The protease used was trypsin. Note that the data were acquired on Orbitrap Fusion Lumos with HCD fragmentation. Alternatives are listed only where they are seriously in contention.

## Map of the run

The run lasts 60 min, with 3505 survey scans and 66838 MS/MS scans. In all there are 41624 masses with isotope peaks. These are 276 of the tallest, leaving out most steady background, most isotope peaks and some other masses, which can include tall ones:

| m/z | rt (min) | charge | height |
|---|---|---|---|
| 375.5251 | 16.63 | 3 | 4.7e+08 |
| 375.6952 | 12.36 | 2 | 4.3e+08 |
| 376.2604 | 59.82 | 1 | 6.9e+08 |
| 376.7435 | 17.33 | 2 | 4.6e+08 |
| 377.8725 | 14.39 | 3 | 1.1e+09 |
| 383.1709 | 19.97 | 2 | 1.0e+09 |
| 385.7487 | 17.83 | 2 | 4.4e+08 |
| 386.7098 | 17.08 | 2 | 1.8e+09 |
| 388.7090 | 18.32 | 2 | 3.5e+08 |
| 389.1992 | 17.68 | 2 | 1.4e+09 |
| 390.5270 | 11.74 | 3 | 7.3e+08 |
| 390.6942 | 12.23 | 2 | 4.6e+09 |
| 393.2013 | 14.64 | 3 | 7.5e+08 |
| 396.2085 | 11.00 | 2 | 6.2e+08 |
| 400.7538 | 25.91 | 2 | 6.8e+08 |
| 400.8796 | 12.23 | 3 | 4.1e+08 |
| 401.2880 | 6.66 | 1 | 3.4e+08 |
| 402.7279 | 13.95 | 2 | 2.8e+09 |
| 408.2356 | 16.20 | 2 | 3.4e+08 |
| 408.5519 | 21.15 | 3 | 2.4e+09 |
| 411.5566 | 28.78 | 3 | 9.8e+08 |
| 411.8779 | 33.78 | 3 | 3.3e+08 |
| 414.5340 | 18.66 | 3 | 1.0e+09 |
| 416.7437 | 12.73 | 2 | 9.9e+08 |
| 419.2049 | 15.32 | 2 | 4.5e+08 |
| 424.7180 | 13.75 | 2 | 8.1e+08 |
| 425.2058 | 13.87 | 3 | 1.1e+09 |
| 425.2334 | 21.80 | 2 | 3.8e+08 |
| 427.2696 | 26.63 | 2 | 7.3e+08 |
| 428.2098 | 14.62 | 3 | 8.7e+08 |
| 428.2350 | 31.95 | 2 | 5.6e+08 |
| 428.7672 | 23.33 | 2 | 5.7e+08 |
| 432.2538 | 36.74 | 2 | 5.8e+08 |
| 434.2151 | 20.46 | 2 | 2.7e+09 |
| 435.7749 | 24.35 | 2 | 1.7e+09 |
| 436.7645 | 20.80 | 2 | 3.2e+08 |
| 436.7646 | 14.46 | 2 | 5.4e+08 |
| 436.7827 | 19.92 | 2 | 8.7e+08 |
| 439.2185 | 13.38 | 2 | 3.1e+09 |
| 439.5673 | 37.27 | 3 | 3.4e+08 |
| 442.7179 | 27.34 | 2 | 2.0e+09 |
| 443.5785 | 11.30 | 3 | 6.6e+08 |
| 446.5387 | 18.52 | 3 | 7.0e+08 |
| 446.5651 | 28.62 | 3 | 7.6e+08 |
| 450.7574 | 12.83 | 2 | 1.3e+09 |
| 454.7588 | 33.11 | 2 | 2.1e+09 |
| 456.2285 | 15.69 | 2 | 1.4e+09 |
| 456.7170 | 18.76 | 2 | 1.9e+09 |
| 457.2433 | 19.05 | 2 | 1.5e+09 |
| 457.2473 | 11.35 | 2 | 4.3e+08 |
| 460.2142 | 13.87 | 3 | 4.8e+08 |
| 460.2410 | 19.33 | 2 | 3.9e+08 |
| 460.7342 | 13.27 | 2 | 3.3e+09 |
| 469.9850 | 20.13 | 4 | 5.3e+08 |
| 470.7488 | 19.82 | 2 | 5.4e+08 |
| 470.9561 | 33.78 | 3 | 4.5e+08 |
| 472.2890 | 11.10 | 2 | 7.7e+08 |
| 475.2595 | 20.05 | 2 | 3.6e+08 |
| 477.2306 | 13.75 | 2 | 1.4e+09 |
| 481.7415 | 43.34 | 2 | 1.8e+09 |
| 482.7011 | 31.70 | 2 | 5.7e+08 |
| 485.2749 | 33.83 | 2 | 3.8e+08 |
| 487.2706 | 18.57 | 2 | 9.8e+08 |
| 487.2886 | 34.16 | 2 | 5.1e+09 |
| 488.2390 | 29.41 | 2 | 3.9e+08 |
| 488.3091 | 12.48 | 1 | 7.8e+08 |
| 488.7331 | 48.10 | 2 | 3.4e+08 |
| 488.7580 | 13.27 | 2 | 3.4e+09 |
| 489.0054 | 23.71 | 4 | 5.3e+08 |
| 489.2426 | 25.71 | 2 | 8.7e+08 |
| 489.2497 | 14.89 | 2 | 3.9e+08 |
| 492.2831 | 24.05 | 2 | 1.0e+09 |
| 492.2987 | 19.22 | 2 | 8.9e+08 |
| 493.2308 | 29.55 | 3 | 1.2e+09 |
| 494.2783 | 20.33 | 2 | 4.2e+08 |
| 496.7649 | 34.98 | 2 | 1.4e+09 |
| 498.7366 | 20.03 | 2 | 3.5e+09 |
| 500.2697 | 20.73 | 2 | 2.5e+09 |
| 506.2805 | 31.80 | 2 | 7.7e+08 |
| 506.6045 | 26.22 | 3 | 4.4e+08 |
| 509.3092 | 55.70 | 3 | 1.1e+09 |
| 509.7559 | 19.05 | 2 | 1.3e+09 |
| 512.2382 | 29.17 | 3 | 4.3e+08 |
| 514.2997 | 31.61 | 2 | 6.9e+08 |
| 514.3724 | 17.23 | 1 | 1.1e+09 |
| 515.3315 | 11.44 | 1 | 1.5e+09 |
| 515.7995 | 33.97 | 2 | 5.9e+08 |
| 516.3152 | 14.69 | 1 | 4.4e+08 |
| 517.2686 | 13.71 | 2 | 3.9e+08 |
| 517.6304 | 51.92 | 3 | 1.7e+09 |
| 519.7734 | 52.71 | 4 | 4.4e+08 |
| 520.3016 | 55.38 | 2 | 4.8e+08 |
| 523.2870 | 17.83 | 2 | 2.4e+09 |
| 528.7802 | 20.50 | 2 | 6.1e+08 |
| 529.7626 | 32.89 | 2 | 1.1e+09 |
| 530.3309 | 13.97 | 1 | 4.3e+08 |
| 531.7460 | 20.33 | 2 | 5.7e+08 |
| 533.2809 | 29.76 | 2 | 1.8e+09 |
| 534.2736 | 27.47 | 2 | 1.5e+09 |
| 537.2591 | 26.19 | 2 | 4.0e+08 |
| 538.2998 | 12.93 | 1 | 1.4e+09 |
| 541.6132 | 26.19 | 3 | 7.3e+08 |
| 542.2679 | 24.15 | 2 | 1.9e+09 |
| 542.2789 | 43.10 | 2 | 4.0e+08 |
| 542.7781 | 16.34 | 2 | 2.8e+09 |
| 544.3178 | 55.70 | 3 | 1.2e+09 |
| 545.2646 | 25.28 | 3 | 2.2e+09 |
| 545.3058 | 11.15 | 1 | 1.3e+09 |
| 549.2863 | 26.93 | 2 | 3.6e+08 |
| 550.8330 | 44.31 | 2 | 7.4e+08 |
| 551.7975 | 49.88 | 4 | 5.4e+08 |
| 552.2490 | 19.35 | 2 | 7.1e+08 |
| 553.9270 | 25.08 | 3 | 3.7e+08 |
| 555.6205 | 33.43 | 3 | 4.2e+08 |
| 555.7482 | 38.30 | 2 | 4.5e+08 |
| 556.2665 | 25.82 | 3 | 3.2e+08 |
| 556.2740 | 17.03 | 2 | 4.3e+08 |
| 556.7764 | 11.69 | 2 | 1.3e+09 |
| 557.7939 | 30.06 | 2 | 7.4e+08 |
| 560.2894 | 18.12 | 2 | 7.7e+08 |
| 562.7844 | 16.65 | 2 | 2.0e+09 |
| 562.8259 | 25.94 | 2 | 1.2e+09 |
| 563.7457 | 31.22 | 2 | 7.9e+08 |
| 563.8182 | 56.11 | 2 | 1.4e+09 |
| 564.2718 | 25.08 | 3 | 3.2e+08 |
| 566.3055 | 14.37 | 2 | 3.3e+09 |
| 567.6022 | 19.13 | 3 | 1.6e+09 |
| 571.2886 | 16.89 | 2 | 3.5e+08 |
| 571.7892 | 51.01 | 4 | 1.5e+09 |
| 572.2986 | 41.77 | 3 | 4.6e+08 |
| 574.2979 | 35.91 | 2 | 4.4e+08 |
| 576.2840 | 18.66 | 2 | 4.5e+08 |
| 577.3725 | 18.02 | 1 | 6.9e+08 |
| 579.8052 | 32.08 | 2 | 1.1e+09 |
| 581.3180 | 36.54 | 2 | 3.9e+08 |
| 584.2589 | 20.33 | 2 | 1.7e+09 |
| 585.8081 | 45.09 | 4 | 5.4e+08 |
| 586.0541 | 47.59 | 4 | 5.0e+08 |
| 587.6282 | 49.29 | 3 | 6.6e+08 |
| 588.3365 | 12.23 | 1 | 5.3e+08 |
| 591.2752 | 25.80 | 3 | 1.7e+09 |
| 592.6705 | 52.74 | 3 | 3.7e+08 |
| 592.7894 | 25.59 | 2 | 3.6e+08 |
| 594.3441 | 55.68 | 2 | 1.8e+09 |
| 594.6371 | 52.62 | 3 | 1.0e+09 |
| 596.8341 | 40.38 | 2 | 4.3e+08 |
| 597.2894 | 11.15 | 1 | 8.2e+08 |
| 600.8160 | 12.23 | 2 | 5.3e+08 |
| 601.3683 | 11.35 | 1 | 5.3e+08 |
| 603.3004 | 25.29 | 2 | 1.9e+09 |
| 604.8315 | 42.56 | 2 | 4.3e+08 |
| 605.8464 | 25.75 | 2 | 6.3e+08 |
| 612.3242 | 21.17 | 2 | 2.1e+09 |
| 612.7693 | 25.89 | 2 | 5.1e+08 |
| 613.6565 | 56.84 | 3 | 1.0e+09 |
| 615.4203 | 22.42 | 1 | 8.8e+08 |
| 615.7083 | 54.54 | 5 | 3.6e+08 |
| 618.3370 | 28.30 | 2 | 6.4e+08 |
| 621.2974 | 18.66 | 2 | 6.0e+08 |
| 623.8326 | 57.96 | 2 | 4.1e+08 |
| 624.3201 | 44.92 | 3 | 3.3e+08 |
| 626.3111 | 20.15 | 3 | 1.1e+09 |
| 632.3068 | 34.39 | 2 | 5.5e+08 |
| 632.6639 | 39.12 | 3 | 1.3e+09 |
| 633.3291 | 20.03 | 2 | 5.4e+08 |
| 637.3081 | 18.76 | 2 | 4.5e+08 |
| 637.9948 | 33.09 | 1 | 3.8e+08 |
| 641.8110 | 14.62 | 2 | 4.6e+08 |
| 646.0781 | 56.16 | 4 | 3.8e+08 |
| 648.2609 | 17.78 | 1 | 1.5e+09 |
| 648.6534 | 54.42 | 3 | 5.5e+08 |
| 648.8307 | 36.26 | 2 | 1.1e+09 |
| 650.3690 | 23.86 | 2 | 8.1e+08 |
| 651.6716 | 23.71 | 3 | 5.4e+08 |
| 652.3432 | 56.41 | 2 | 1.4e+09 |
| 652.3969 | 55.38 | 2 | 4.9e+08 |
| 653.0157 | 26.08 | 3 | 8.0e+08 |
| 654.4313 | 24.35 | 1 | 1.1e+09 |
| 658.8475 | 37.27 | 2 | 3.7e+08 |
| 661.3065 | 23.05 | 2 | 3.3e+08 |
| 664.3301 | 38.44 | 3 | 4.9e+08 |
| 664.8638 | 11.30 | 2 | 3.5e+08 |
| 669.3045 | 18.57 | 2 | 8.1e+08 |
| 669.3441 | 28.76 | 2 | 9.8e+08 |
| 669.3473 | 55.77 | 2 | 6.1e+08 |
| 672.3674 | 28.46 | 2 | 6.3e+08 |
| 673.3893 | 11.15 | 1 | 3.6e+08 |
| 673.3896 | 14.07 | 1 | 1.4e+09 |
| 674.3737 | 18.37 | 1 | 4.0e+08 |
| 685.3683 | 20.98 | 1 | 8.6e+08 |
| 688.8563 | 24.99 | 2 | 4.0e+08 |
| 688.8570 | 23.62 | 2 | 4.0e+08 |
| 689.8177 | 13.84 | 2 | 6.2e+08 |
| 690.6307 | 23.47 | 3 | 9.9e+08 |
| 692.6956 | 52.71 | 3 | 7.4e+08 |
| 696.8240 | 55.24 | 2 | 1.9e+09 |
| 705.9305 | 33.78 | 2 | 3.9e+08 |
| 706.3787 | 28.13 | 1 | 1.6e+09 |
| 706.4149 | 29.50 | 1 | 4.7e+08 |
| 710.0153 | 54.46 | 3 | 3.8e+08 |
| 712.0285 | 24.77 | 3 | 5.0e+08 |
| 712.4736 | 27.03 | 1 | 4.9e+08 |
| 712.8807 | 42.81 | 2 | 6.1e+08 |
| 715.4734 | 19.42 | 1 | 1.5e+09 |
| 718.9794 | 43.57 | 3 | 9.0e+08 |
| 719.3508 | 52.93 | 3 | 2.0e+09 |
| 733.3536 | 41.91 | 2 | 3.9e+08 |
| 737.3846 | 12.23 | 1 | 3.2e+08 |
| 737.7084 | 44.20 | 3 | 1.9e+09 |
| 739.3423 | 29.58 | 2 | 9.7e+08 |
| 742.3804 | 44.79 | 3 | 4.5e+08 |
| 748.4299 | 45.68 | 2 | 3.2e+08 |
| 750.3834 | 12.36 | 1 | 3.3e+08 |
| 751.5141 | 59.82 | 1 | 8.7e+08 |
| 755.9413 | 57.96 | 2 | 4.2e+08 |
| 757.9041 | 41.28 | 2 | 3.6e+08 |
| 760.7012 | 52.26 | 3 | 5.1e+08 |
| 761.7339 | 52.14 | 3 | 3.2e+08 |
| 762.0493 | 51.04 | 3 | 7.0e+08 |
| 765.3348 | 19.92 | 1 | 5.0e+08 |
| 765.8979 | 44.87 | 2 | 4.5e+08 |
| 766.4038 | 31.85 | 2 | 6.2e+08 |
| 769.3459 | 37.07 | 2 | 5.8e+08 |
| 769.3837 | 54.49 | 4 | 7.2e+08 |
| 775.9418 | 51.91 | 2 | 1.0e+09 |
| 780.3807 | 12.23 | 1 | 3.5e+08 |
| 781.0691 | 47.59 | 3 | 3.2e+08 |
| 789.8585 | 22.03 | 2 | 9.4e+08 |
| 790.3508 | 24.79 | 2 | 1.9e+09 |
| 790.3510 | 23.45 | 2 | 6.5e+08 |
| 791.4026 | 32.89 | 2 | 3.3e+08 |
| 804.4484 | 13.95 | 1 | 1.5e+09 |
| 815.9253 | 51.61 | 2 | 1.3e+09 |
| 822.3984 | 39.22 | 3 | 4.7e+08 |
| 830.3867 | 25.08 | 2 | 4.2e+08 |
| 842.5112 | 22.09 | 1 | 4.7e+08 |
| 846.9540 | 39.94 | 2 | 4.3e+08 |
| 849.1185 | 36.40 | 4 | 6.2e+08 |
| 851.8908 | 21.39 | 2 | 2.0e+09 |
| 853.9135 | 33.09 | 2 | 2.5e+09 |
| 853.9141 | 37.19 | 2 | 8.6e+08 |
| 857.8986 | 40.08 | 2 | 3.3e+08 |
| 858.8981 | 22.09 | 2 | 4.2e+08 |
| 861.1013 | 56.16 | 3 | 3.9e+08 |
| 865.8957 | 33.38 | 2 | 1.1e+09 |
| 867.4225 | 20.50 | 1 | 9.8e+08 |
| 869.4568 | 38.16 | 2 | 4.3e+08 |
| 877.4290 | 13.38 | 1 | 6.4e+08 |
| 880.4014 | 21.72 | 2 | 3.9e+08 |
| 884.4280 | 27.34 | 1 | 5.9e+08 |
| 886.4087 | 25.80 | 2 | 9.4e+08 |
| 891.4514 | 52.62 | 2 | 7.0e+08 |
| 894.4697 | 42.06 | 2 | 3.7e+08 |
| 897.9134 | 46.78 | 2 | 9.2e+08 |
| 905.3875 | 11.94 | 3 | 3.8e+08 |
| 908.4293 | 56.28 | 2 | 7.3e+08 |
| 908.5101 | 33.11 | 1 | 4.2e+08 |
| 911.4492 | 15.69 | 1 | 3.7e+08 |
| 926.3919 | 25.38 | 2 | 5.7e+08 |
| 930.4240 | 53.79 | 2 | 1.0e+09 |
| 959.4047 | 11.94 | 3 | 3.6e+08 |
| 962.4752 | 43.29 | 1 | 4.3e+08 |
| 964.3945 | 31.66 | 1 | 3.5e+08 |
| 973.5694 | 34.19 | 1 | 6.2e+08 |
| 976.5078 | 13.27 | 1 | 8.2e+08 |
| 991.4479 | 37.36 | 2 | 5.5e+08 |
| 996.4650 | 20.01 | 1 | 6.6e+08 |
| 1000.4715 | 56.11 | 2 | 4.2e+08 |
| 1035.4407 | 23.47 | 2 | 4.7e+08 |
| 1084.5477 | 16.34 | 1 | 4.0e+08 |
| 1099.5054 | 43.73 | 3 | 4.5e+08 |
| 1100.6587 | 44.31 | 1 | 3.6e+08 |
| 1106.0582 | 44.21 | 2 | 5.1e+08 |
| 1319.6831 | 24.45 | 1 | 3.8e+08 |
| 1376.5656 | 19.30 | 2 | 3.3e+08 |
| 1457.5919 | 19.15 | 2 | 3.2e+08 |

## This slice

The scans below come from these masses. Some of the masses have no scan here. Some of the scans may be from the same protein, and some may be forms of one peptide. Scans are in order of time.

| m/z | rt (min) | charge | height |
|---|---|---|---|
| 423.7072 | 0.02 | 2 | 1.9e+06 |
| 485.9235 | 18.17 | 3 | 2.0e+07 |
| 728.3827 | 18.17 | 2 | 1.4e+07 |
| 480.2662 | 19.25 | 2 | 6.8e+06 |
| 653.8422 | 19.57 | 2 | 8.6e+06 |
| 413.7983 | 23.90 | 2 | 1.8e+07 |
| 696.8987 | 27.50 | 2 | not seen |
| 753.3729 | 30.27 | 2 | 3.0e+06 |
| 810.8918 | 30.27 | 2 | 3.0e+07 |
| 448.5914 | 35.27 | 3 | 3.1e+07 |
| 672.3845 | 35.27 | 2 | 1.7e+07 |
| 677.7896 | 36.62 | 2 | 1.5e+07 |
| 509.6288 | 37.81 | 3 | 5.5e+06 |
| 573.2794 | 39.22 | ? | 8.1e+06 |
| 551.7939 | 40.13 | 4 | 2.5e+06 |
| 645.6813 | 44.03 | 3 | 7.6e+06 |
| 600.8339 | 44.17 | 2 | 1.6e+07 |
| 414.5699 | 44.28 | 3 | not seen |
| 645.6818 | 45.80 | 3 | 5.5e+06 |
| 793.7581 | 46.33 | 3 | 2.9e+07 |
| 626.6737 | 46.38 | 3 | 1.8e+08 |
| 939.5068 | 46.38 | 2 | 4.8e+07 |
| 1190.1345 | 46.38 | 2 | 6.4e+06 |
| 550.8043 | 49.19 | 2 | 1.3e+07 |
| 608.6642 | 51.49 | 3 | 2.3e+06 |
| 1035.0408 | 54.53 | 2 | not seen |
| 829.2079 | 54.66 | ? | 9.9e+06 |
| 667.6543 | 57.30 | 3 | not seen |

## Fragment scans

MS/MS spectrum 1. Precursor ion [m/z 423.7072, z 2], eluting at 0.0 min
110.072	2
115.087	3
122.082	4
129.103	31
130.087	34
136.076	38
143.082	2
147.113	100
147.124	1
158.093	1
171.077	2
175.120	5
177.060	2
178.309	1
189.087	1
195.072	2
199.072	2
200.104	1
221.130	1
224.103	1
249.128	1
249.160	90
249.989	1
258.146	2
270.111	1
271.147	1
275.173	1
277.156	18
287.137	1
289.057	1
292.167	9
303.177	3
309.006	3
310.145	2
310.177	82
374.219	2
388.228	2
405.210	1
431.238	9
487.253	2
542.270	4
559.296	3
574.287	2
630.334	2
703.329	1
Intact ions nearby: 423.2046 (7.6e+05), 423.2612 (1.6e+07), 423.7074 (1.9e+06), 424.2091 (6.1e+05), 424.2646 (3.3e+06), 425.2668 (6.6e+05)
Marked peaks:
- 175.120: y1
- 303.177: y3
- 374.219: y4
- 431.238: y5
- 559.296: y6
- 630.334: y7
- 158.093: y1-NH3
- 542.270: y6-NH3
- 199.072: b2-H2O
- 270.111: b3-H2O
- 189.087: a2
Proposed peptides:
  ESAQGAGAR (0.90)

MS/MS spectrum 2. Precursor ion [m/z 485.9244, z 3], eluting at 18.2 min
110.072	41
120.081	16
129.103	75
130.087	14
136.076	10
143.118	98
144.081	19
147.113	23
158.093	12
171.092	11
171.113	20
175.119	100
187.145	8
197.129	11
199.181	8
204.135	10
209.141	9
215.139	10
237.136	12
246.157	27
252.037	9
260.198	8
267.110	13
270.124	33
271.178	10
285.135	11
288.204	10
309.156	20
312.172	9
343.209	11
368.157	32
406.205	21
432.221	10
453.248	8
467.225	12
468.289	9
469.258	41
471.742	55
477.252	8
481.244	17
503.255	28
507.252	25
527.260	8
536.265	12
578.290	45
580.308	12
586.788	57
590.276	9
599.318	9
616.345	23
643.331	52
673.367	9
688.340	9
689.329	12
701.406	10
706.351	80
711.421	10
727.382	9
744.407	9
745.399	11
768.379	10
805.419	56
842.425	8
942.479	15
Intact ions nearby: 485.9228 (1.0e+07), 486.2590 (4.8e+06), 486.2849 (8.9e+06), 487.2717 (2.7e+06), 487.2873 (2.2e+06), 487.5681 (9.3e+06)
Marked peaks:
- 175.119: y1
- 406.205: y4
- 507.252: y5
- 578.290: y6
- 706.351: y7
- 805.419: y8
- 942.479: y9
- 471.742: y9++
- 536.265: y10++
- 586.788: y11++
- 643.331: y12++
- 171.113: b2
- 158.093: y1-NH3
- 688.340: y7-H2O
- 689.329: y7-NH3
- 527.260: y10-H2O++
- 143.118: a2
- 187.145: int. IT-CO
- 197.129: int. IT-H2O
- 209.141: int. HV-CO
- 215.139: int. IT
- 237.136: int. HV
- 267.110: int. EH
- 368.157: int. TEH
- 467.225: int. TEHV
- 481.244: int. ITEH
- 110.072: imm. H
Proposed peptides:
  GLITEHVQATGSSR (0.99)

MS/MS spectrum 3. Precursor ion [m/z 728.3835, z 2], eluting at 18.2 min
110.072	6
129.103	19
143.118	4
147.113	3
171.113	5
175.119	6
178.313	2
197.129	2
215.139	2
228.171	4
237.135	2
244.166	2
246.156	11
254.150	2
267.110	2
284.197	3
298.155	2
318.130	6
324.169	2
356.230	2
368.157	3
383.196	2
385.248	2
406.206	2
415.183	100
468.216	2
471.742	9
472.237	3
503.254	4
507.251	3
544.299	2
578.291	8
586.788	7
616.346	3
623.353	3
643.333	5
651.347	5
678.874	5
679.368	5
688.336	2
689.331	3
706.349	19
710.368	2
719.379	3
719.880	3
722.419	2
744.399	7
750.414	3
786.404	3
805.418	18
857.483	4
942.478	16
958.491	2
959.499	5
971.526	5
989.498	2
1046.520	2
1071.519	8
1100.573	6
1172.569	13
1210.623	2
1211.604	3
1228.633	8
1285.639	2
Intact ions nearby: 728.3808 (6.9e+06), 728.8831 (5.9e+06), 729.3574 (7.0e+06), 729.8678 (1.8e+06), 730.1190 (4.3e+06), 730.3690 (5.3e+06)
The same neutral mass as scan 2, in a different charge state and at about the same time. Shared peaks include scan 2's y5, y6, y7, y8, y9, y9++, y11++ and y12++.
Marked peaks:
- 175.119: y1
- 406.206: y4
- 507.251: y5
- 578.291: y6
- 706.349: y7
- 805.418: y8
- 942.478: y9
- 471.742: y9++
- 1071.519: y10
- 1172.569: y11
- 586.788: y11++
- 643.333: y12++
- 171.113: b2
- 284.197: b3
- 385.248: b4
- 651.347: b6
- 750.414: b7
- 688.336: y7-H2O
- 143.118: a2
- 623.353: a6
- 722.419: a7
- 719.379: p-H2O++
- 368.157: int. TEH
- 110.072: imm. H
- 719.880: p-H2O++ iso1
Proposed peptides:
  GLITEHVQATGSSR (0.99)

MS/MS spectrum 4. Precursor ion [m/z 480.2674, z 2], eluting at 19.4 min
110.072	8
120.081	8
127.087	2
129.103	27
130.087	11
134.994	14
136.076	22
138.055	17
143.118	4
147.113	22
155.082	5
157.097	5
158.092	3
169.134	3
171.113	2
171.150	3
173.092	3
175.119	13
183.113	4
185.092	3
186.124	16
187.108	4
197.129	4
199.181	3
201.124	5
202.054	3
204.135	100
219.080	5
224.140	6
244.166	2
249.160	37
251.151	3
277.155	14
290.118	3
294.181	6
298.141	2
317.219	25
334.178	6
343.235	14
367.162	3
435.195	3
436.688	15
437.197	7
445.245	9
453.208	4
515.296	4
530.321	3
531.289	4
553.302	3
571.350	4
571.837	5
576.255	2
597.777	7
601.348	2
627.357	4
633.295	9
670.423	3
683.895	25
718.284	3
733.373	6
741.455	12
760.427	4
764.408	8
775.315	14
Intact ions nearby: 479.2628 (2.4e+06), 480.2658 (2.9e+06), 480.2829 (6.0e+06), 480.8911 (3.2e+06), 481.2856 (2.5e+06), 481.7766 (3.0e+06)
Marked peaks:
- 147.113: y1
- 343.235: y3
- 571.350: y5
- 741.455: y7
- 219.080: b2
- 290.118: b3
- 129.103: y1-H2O
- 130.087: y1-NH3
- 155.082: b2-CH4SO
- 553.302: b6-CH4SO
Proposed peptides:
  AM(+15.99)AVLDPVK (0.90)

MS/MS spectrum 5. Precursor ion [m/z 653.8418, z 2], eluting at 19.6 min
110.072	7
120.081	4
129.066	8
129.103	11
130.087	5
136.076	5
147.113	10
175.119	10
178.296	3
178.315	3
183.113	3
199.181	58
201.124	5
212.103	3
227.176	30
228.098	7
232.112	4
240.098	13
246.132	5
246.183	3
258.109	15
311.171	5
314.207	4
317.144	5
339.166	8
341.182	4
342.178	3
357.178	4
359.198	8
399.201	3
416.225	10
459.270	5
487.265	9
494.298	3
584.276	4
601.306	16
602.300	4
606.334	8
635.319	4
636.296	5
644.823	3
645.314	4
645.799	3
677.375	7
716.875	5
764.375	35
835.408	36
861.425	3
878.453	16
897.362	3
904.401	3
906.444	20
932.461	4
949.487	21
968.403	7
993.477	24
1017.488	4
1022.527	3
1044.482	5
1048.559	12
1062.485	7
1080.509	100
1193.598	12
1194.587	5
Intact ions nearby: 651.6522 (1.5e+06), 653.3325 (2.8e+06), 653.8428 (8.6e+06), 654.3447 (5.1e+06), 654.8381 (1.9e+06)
Marked peaks:
- 175.119: y1
- 416.225: y4
- 487.265: y5
- 601.306: y6
- 764.375: y7
- 835.408: y8
- 906.444: y9
- 993.477: y10
- 1080.509: y11
- 1193.598: y12
- 227.176: b2
- 314.207: b3
- 342.178: y3-NH3
- 399.201: y4-NH3
- 584.276: y6-NH3
- 199.181: a2
- 129.066: int. AG
- 183.113: int. LS-H2O
- 201.124: int. LS
- 317.144: int. SSAA
- 136.076: imm. Y
Proposed peptides:
  ILSSAAYNAGPSR (0.99)

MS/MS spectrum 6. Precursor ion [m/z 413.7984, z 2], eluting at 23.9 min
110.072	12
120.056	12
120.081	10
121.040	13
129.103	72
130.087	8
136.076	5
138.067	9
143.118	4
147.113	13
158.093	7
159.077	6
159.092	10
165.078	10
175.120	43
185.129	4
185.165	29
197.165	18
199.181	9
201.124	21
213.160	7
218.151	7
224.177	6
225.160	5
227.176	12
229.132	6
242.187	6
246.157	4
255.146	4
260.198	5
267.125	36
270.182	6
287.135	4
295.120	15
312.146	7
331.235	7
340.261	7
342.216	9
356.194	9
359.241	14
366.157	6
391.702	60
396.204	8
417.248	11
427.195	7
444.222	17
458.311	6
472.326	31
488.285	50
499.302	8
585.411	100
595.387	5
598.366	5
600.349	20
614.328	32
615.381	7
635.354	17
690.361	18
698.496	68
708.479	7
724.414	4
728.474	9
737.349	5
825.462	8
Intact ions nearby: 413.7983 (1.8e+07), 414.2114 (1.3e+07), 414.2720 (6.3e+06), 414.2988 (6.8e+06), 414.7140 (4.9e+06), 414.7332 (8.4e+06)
Marked peaks:
- 175.120: y1
- 246.157: y2
- 359.241: y3
- 472.326: y4
- 585.411: y5
- 698.496: y6
- 242.187: b2
- 158.093: y1-NH3
- 229.132: y2-NH3
- 342.216: y3-NH3
- 224.177: b2-H2O
- 225.160: b2-NH3
- 340.261: int. LLI
Proposed peptides:
  KLLILAR (0.98)

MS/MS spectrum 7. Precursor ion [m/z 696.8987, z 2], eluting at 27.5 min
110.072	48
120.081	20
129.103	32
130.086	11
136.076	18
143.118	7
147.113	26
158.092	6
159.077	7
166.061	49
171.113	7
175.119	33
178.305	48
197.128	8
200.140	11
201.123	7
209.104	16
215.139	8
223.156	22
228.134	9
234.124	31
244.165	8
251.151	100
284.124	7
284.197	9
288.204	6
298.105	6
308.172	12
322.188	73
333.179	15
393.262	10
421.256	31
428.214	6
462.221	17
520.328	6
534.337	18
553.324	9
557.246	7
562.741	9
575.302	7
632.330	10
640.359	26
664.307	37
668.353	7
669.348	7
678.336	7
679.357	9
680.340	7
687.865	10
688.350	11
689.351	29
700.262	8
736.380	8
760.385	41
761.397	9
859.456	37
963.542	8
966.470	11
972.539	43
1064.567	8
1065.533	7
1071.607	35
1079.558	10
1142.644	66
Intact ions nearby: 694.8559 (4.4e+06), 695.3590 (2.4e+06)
Marked peaks:
- 147.113: y1
- 575.302: y5
- 632.330: y6
- 689.351: y7
- 760.385: y8
- 859.456: y9
- 972.539: y10
- 1071.607: y11
- 1142.644: y12
- 640.359: y13++
- 251.151: b2
- 322.188: b3
- 421.256: b4
- 534.337: b5
- 129.103: y1-H2O
- 130.086: y1-NH3
- 223.156: a2
- 393.262: a4
- 143.118: int. AV-CO
- 171.113: int. AV
- 209.104: int. HA
- 228.134: int. VAG
- 284.197: int. AVL
- 308.172: int. HAV
- 110.072: imm. H
Proposed peptides:
  IHAVLVAGGVEAEK (0.99)

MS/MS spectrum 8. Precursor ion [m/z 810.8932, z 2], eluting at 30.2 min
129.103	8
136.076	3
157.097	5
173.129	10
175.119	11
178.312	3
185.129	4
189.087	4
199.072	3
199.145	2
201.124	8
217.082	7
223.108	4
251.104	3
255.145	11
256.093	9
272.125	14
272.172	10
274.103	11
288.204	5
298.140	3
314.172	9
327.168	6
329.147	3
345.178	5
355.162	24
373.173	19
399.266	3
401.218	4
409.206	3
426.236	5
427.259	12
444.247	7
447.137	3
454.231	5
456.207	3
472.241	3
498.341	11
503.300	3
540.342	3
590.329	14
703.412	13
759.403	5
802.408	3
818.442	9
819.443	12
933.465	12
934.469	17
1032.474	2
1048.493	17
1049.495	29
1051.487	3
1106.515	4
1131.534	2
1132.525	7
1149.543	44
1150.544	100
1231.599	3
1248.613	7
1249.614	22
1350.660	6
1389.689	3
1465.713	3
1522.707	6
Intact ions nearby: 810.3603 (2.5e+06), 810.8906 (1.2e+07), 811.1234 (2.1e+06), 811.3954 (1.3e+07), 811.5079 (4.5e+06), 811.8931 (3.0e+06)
Marked peaks:
- 175.119: y1
- 288.204: y2
- 503.300: y4
- 590.329: y5
- 703.412: y6
- 818.442: y7
- 933.465: y8
- 1048.493: y9
- 1149.543: y10
- 1248.613: y11
- 157.097: b2
- 272.125: b3
- 373.173: b4
- 472.241: b5
- 1131.534: y10-H2O
- 1132.525: y10-NH3
- 355.162: b4-H2O
- 454.231: b5-H2O
- 129.103: a2
- 345.178: a4
- 444.247: a5
- 256.093: int. GDT-H2O
- 274.103: int. GDT
- 447.137: int. TDDD
Proposed peptides:
  VGDTVTDDDISNTIR (0.99)

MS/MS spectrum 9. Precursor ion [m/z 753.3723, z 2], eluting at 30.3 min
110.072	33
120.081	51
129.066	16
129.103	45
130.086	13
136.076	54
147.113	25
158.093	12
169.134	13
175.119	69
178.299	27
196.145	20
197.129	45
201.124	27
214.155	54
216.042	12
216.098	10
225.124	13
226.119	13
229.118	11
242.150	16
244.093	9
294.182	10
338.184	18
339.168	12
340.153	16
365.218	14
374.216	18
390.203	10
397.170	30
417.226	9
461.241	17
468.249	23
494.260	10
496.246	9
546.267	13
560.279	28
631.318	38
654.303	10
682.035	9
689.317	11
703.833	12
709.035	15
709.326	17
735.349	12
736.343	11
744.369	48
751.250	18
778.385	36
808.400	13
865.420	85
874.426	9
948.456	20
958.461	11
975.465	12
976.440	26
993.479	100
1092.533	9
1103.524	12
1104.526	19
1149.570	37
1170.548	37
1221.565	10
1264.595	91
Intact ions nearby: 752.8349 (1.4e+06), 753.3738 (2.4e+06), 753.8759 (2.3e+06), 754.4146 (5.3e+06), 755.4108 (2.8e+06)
Marked peaks:
- 175.119: y1
- 560.279: y5
- 631.318: y6
- 778.385: y7
- 865.420: y8
- 993.479: y9
- 1149.570: y11
- 1264.595: y12
- 242.150: b2
- 158.093: y1-NH3
- 975.465: y9-H2O
- 225.124: b2-NH3
- 339.168: b3-H2O
- 340.153: b3-NH3
- 397.170: b4-NH3
- 496.246: b5-NH3
- 214.155: a2
- 744.369: p-H2O++
- 129.066: int. AG
- 201.124: int. ID-CO
- 216.098: int. QS
- 229.118: int. ID
- 120.081: imm. F
Proposed peptides:
  QIDGVQSFAGAEQR (0.98)

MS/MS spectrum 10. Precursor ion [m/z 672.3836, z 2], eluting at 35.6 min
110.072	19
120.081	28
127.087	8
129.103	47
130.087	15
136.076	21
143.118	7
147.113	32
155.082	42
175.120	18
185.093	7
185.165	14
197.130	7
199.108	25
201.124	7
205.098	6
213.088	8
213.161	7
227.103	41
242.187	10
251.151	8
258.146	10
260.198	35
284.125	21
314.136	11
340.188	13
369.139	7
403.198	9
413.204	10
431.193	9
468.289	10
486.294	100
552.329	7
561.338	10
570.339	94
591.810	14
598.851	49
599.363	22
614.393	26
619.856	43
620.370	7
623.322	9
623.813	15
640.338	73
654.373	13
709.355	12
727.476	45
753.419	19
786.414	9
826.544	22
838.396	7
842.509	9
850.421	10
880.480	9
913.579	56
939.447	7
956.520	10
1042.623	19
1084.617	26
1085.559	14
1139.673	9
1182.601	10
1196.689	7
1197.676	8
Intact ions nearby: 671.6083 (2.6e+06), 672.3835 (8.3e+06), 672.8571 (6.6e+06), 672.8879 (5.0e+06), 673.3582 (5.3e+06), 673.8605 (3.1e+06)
Marked peaks:
- 147.113: y1
- 260.198: y2
- 486.294: y4
- 614.393: y5
- 727.476: y6
- 826.544: y7
- 913.579: y8
- 1042.623: y9
- 1139.673: y10
- 570.339: y10++
- 1196.689: y11
- 598.851: y11++
- 205.098: b2
- 431.193: b4
- 129.103: y1-H2O
- 130.087: y1-NH3
- 242.187: y2-H2O
- 468.289: y4-H2O
- 561.338: y10-H2O++
- 403.198: a4
- 127.087: int. GP-CO
- 155.082: int. GP
- 185.165: int. VL-CO
- 199.108: int. PE-CO
- 213.161: int. VL
- 227.103: int. PE
- 284.125: int. GPE
- 314.136: int. PES
- 340.188: int. PEL
- 413.204: int. PESV
- 120.081: imm. F
Proposed peptides:
  FGPESVLKPELK (0.99)

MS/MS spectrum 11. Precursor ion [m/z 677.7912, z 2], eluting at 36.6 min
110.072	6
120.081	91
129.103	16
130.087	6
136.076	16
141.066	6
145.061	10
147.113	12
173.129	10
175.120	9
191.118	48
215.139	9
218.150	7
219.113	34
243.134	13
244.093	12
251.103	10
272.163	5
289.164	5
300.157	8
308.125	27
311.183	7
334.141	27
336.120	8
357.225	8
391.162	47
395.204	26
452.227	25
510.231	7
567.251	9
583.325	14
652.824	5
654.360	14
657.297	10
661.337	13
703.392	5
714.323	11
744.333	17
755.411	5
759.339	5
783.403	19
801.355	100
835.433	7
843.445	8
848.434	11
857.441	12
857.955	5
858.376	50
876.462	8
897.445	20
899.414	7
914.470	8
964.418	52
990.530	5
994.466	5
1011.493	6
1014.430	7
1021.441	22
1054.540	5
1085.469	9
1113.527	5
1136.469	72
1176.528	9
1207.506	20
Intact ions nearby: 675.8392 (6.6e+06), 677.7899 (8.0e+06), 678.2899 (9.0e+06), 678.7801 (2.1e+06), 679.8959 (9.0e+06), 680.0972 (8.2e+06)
Marked peaks:
- 175.120: y1
- 395.204: y3
- 510.231: y4
- 657.297: y5
- 744.333: y6
- 801.355: y7
- 964.418: y8
- 1136.469: y9
- 1207.506: y10
- 219.113: b2
- 391.162: b3
- 191.118: a2
- 145.061: int. GS
- 244.093: int. AD(+57.02)
- 308.125: int. YGS
- 336.120: int. D(+57.02)Y
- 120.081: imm. F
- 136.076: imm. Y
Proposed peptides:
  FAD(+57.02)YGSFDYGR (0.45)
  FADYGSFD(+57.02)YGR (0.20)
Positional isomers that this scan does not fully resolve.

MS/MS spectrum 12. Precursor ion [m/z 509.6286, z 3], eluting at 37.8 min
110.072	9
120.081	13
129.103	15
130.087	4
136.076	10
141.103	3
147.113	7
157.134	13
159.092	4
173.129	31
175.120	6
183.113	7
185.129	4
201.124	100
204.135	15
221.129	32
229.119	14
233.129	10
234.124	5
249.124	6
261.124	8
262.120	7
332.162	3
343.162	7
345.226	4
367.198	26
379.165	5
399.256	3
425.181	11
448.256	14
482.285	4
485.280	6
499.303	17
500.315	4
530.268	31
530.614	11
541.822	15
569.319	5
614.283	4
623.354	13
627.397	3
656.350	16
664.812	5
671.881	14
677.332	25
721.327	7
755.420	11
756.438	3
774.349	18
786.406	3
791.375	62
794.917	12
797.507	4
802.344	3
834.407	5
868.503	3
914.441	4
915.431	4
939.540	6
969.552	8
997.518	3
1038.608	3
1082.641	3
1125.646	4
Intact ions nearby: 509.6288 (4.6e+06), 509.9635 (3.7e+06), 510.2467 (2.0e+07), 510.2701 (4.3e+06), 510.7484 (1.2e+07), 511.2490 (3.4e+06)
Marked peaks:
- 175.120: y1
- 499.303: y4
- 627.397: y5
- 797.507: y7
- 399.256: y7++
- 969.552: y9
- 485.280: y9++
- 1082.641: y10
- 541.822: y10++
- 623.354: y11++
- 671.881: y12++
- 185.129: b2
- 1125.646: b11
- 448.256: y8-NH3++
- 157.134: a2
- 136.076: imm. Y
Proposed peptides:
  ALPYIGDGLKPVQR (0.99)

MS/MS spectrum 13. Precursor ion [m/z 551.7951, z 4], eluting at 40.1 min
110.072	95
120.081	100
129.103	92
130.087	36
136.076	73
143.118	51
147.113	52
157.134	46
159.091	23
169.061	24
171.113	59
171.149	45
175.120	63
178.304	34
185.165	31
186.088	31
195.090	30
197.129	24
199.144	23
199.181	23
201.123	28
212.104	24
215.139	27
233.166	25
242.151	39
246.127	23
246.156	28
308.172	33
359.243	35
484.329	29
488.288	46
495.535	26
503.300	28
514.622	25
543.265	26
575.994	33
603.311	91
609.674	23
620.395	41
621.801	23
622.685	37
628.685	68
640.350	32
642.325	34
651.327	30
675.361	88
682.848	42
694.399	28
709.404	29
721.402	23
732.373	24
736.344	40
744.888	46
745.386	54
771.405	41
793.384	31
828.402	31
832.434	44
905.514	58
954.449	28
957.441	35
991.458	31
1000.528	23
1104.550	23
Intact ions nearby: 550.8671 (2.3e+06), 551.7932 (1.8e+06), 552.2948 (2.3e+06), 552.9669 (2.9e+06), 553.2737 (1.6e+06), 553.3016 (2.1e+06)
Marked peaks:
- 175.120: y1
- 246.156: y2
- 359.243: y3
- 488.288: y4
- 603.311: y5
- 991.458: y8
- 1104.550: y9
- 736.344: y12++
- 828.402: y14++
- 620.395: b6
- 744.888: b13++
- 110.072: imm. H
- 745.386: b13++ iso1
Proposed peptides:
  KHAIVAITEHIC(+57.02)DIDELAR (0.99)

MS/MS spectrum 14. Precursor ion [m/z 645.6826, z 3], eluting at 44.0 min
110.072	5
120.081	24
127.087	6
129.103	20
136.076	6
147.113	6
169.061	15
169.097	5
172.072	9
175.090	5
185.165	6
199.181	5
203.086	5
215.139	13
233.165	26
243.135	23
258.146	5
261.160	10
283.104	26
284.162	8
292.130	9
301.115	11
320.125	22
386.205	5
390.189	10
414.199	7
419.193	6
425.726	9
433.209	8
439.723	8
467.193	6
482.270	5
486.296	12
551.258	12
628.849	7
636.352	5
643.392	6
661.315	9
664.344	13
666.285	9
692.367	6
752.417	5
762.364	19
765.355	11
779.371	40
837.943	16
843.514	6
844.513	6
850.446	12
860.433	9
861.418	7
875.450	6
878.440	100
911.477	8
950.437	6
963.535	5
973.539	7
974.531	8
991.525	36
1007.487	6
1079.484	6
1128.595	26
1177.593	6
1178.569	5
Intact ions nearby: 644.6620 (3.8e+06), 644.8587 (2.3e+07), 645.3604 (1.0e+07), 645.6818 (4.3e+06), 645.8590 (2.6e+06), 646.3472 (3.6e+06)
Marked peaks:
- 147.113: y1
- 661.315: y6
- 762.364: y7
- 875.450: y8
- 1128.595: y11
- 628.849: y12++
- 837.943: y15++
- 911.477: y16++
- 261.160: b2
- 433.209: b3
- 129.103: y1-H2O
- 258.146: y2-NH3
- 233.165: a2
- 419.193: int. D(+57.02)FV
- 467.193: int. FD(+57.02)F
- 120.081: imm. F
Proposed peptides:
  IFD(+57.02)FVKPGVITGDDVQK (0.90)

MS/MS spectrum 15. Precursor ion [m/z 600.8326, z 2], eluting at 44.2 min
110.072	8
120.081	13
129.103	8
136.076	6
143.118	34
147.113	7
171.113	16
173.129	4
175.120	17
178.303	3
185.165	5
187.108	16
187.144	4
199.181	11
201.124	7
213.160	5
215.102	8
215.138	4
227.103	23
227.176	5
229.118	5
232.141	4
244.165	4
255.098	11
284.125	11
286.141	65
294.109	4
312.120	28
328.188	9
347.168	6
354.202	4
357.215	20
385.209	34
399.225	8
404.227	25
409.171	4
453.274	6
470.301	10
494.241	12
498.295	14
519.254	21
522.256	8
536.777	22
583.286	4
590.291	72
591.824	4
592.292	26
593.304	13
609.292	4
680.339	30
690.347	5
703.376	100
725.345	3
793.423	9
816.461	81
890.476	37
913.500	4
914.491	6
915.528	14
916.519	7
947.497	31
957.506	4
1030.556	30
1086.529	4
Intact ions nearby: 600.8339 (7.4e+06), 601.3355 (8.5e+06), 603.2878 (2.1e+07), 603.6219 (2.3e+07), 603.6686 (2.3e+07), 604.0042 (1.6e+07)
Marked peaks:
- 175.120: y1
- 232.141: y2
- 404.227: y4
- 519.254: y5
- 590.291: y6
- 703.376: y7
- 816.461: y8
- 915.528: y9
- 1030.556: y10
- 171.113: b2
- 286.141: b3
- 385.209: b4
- 498.295: b5
- 143.118: a2
- 357.215: a4
- 470.301: a5
- 591.824: p-H2O++
- 185.165: int. VL-CO
- 187.108: int. DV-CO
- 199.181: int. LL-CO
- 201.124: int. ID-CO
- 213.160: int. VL
- 215.102: int. DV
- 227.176: int. LL
- 229.118: int. ID
- 328.188: int. IDV
Proposed peptides:
  GIDVLLADTAGR (0.99)

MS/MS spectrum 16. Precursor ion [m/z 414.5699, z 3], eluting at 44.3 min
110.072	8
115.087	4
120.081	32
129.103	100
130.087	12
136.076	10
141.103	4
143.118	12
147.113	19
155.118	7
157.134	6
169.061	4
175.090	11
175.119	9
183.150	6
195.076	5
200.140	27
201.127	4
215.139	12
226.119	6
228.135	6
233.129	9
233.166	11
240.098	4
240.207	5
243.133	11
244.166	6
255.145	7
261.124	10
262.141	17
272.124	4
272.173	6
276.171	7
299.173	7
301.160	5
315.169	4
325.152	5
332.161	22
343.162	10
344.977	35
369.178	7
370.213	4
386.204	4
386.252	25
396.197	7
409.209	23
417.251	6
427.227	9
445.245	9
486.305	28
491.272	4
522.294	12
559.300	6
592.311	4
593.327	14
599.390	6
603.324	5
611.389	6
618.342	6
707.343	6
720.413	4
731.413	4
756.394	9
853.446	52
Marked peaks:
- 147.113: y1
- 262.141: y2
- 409.209: y3
- 522.294: y4
- 593.327: y5
- 756.394: y6
- 853.446: y7
- 427.227: y7++
- 491.272: y8++
- 486.305: b4
- 720.413: b6
- 417.251: b7++
- 129.103: y1-H2O
- 130.087: y1-NH3
- 233.166: a2
- 332.161: int. PYA
- 445.245: int. PYAL
- 592.311: int. PYALF
- 707.343: int. PYALFD
- 120.081: imm. F
- 136.076: imm. Y
Proposed peptides:
  LFKPYALFDK (0.99)

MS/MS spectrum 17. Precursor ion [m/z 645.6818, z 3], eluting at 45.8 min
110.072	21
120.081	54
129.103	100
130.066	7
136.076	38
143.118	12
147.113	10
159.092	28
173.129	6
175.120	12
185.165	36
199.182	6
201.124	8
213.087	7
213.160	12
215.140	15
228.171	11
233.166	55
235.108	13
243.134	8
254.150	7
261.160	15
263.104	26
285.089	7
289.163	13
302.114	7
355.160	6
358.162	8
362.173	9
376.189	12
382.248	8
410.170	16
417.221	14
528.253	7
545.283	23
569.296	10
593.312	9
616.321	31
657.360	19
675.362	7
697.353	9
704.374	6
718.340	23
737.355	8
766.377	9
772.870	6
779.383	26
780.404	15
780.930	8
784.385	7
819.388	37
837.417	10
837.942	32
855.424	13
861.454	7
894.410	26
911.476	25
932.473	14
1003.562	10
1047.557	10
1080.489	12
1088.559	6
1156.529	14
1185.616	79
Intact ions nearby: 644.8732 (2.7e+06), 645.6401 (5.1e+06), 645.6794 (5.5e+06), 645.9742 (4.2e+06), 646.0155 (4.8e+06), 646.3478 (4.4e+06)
Marked peaks:
- 147.113: y1
- 718.340: y6
- 819.388: y7
- 932.473: y8
- 1088.559: y10
- 1185.616: y11
- 593.312: y11++
- 657.360: y12++
- 837.942: y15++
- 911.476: y16++
- 261.160: b2
- 376.189: b3
- 1003.562: b9
- 129.103: y1-H2O
- 233.166: a2
- 254.150: int. PGV
- 362.173: int. DFV
- 382.248: int. VKPG
- 410.170: int. FDF
- 120.081: imm. F
Proposed peptides:
  IFDFVKPGVITGD(+57.02)DVQK (0.35)
  IFDFVKPGVITGDD(+57.02)VQK (0.35)
Positional isomers that this scan does not fully resolve.

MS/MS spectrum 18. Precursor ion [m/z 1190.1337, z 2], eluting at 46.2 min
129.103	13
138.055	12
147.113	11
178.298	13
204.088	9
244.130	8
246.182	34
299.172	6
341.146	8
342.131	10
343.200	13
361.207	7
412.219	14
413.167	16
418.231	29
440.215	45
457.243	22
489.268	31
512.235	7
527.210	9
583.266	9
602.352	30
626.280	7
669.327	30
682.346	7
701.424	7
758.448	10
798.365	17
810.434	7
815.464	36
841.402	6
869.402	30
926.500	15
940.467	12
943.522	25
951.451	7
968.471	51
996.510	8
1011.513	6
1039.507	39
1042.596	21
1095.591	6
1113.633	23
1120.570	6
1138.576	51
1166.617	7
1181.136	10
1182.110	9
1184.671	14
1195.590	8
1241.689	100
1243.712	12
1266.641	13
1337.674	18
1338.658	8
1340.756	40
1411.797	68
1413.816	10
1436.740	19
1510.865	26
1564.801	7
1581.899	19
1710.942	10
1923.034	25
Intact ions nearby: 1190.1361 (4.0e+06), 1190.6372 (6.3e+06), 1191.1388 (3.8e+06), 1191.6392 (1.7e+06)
Marked peaks:
- 147.113: y1
- 246.182: y2
- 361.207: y3
- 418.231: y4
- 489.268: y5
- 602.352: y6
- 701.424: y7
- 758.448: y8
- 815.464: y9
- 943.522: y10
- 1042.596: y11
- 1113.633: y12
- 1184.671: y13
- 1241.689: y14
- 1340.756: y15
- 1411.797: y16
- 1510.865: y17
- 1581.899: y18
- 1710.942: y19
- 1923.034: y21
- 244.130: b2
- 343.200: b3
- 457.243: b4
- 669.327: b6
- 798.365: b7
- 869.402: b8
- 968.471: b9
- 1039.507: b10
- 1138.576: b11
- 1195.590: b12
- 1266.641: b13
- 1337.674: b14
- 1436.740: b15
- 1564.801: b16
- 129.103: y1-H2O
- 926.500: y10-NH3
- 440.215: b4-NH3
- 951.451: b9-NH3
- 1120.570: b11-H2O
- 841.402: a8
- 1011.513: a10
- 1181.136: p-H2O++
- 299.172: int. AVQ
- 342.131: int. PDE
- 413.167: int. PDEA
- 512.235: int. PDEAV
Proposed peptides:
  KDVNPDEAVAVGAAVQGGVLAGDVK (0.99)

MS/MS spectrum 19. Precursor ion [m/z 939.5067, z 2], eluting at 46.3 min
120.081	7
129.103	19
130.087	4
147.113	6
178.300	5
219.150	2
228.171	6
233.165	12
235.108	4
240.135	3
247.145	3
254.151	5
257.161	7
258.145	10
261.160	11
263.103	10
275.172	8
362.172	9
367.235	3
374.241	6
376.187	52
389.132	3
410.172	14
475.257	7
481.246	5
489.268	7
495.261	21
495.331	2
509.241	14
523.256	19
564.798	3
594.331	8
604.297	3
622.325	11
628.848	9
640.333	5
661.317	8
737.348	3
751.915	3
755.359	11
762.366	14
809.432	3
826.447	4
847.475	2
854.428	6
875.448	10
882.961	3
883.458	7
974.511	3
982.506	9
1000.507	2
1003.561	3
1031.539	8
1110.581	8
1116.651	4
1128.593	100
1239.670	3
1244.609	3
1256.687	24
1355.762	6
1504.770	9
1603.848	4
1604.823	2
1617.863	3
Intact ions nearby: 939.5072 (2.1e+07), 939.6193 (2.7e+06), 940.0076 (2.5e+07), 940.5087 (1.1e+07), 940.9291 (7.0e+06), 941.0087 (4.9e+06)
Relative to scan 14, the neutral mass is about 57.03 Da lighter. The peaks in common include that scan's b2, y1, y6, y7, y8, y11 and y12++. Moved by the same mass, divided by the ion's charge: scan 14's b3 to 376.187, y15++ to 809.432, y16++ to 882.961.
Marked peaks:
- 147.113: y1
- 275.172: y2
- 374.241: y3
- 489.268: y4
- 604.297: y5
- 661.317: y6
- 762.366: y7
- 875.448: y8
- 974.511: y9
- 1031.539: y10
- 1128.593: y11
- 564.798: y11++
- 1256.687: y12
- 628.848: y12++
- 1355.762: y13
- 751.915: y14++
- 1617.863: y15
- 809.432: y15++
- 882.961: y16++
- 261.160: b2
- 376.187: b3
- 523.256: b4
- 622.325: b5
- 847.475: b7
- 1003.561: b9
- 1116.651: b10
- 1504.770: b14
- 1603.848: b15
- 129.103: y1-H2O
- 130.087: y1-NH3
- 257.161: y2-H2O
- 258.145: y2-NH3
- 1110.581: y11-H2O
- 1239.670: y12-NH3
- 233.165: a2
- 495.261: a4
- 594.331: a5
- 219.150: int. FV-CO
- 228.171: int. VK
- 235.108: int. FD-CO
- 247.145: int. FV
- 254.151: int. PGV
- 263.103: int. FD
- 362.172: int. DFV
- 367.235: int. PGVI
- 389.132: int. TGDD
- 410.172: int. FDF
- 509.241: int. FDFV
- 120.081: imm. F
Proposed peptides:
  IFDFVKPGVITGDDVQK (0.99)

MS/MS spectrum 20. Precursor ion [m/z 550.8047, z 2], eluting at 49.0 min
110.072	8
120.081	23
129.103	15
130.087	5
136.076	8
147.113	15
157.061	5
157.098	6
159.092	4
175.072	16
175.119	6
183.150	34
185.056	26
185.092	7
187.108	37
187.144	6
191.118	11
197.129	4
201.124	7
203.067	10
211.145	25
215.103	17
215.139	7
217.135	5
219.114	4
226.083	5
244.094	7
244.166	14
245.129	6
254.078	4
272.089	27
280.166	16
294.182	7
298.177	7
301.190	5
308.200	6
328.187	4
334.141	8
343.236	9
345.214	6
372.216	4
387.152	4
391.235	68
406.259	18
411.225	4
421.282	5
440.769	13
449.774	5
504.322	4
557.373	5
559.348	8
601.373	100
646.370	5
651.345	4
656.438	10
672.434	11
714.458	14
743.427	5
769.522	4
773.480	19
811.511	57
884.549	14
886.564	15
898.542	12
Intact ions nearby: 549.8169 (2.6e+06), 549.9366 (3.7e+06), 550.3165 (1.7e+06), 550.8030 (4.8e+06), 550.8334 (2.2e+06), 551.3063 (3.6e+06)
Marked peaks:
- 147.113: y1
- 294.182: y2
- 391.235: y3
- 504.322: y4
- 601.373: y5
- 301.190: y5++
- 714.458: y6
- 811.511: y7
- 406.259: y7++
- 898.542: y8
- 449.774: y8++
- 203.067: b2
- 387.152: b4
- 129.103: y1-H2O
- 130.087: y1-NH3
- 440.769: y8-H2O++
- 185.056: b2-H2O
- 272.089: b3-H2O
- 175.072: a2
- 157.098: int. SP-CO
- 183.150: int. PL-CO
- 185.092: int. SP
- 211.145: int. PL
- 217.135: int. PF-CO
- 245.129: int. PF
- 280.166: int. SPL-H2O
- 298.177: int. SPL
- 308.200: int. PLP
- 421.282: int. PLPL
- 120.081: imm. F
Proposed peptides:
  DSSPLPLPFK (0.99)
Further peaks fit a co-eluting peptide: DVLTITLTPK/2 at m/z 550.83, with b2 215.103, y2 244.166, b3 328.187, y3 345.214, y5 559.348, y6 672.434, y7 773.480, y8 886.564

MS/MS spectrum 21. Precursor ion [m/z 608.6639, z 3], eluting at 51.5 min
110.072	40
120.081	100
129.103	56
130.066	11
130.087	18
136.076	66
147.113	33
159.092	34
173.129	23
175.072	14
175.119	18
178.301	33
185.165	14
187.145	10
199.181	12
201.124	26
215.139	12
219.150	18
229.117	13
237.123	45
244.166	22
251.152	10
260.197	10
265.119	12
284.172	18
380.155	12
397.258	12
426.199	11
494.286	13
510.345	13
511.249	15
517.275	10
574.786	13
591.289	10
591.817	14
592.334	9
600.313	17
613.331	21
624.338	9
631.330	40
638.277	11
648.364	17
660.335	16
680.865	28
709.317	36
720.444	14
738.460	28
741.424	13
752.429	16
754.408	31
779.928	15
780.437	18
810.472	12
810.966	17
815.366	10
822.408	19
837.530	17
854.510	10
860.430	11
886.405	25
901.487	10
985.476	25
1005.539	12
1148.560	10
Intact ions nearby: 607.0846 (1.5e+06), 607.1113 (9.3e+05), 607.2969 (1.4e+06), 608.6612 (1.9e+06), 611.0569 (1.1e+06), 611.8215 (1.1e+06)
Marked peaks:
- 147.113: y1
- 284.172: y2
- 397.258: y3
- 510.345: y4
- 738.460: y6
- 837.530: y7
- 810.472: y14++
- 815.366: b7
- 886.405: b8
- 985.476: b9
- 129.103: y1-H2O
- 130.087: y1-NH3
- 720.444: y6-H2O
- 175.072: a2
- 110.072: imm. H
- 136.076: imm. Y
Proposed peptides:
  DSYQLHAAVVEVILHK as its M+2 isotope (0.90)

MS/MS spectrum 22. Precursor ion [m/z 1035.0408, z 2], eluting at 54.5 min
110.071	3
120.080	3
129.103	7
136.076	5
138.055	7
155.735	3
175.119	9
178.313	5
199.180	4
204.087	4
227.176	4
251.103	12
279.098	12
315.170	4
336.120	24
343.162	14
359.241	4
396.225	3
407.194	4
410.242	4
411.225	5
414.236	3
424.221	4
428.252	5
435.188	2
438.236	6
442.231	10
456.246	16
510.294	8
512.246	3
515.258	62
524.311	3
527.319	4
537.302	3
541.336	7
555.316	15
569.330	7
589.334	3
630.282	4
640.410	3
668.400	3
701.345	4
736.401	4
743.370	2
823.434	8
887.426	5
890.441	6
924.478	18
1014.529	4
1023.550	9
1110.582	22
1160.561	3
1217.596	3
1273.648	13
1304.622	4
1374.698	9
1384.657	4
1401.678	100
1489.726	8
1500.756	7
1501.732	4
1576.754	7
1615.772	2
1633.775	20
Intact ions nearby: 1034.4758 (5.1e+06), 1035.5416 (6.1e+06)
Marked peaks:
- 175.119: y1
- 515.258: y4
- 630.282: y5
- 743.370: y6
- 890.441: y7
- 1217.596: y11
- 1304.622: y12
- 1401.678: y13
- 701.345: y13++
- 1500.756: y14
- 227.176: b2
- 456.246: b5
- 569.330: b6
- 668.400: b7
- 1384.657: y13-NH3
- 438.236: b5-H2O
- 199.180: a2
- 428.252: a5
- 541.336: a6
- 343.162: int. LGGD
- 512.246: int. PSGGNV
- 120.080: imm. F
Proposed peptides:
  ILGGDLVPSGGNVFLDPNER (0.99)

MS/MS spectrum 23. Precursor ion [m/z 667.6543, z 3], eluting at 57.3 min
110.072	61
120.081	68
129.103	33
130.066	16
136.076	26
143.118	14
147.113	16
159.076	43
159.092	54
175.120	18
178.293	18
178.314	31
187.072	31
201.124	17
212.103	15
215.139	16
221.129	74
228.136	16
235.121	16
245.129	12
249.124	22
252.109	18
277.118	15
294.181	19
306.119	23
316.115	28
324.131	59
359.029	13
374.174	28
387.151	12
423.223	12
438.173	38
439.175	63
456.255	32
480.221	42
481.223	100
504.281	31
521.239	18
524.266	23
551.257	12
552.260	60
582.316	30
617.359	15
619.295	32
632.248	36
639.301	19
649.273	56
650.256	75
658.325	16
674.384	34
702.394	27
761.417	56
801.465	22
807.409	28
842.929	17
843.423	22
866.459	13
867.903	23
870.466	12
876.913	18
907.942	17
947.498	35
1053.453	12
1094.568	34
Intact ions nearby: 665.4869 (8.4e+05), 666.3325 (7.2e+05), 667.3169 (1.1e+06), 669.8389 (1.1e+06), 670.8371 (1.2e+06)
Marked peaks:
- 175.120: y1
- 504.281: y4
- 617.359: y5
- 674.384: y6
- 761.417: y7
- 947.498: y8
- 1094.568: y9
- 807.409: y13++
- 842.929: y14++
- 187.072: b2
- 316.115: b3
- 387.151: b4
- 1053.453: b9
- 245.129: y2-NH3
- 159.076: a2
- 120.081: imm. F
- 159.092: imm. W
Proposed peptides:
  DAEAFEDKFWSGIELSR as its M+1 isotope (0.99)

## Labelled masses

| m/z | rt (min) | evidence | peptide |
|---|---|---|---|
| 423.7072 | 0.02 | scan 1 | ESAQGAGAR |
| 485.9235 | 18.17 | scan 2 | GLITEHVQATGSSR |
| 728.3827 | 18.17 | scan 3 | GLITEHVQATGSSR |
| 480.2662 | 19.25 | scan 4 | AM(+15.99)AVLDPVK |
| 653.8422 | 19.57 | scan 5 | ILSSAAYNAGPSR |
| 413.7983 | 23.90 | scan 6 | KLLILAR |
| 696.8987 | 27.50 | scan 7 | IHAVLVAGGVEAEK |
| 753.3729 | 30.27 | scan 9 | QIDGVQSFAGAEQR |
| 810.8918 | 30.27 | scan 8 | VGDTVTDDDISNTIR |
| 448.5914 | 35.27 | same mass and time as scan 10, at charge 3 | FGPESVLKPELK |
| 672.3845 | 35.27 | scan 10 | FGPESVLKPELK |
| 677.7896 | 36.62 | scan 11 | FAD(+57.02)YGSFDYGR (only a guess) |
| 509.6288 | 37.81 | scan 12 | ALPYIGDGLKPVQR |
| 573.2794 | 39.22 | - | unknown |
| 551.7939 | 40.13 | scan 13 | KHAIVAITEHIC(+57.02)DIDELAR |
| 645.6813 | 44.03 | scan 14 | IFD(+57.02)FVKPGVITGDDVQK |
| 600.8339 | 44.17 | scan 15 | GIDVLLADTAGR |
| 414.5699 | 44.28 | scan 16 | LFKPYALFDK |
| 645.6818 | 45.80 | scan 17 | IFDFVKPGVITGD(+57.02)DVQK (only a guess) |
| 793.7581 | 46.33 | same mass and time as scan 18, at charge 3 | KDVNPDEAVAVGAAVQGGVLAGDVK |
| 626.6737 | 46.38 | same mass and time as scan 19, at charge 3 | IFDFVKPGVITGDDVQK |
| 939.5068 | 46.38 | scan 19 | IFDFVKPGVITGDDVQK |
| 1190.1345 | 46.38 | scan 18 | KDVNPDEAVAVGAAVQGGVLAGDVK |
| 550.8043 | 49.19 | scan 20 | DSSPLPLPFK |
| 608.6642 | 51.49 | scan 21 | DSYQLHAAVVEVILHK as its M+2 isotope |
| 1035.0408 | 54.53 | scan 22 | ILGGDLVPSGGNVFLDPNER |
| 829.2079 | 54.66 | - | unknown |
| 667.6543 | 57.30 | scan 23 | DAEAFEDKFWSGIELSR as its M+1 isotope |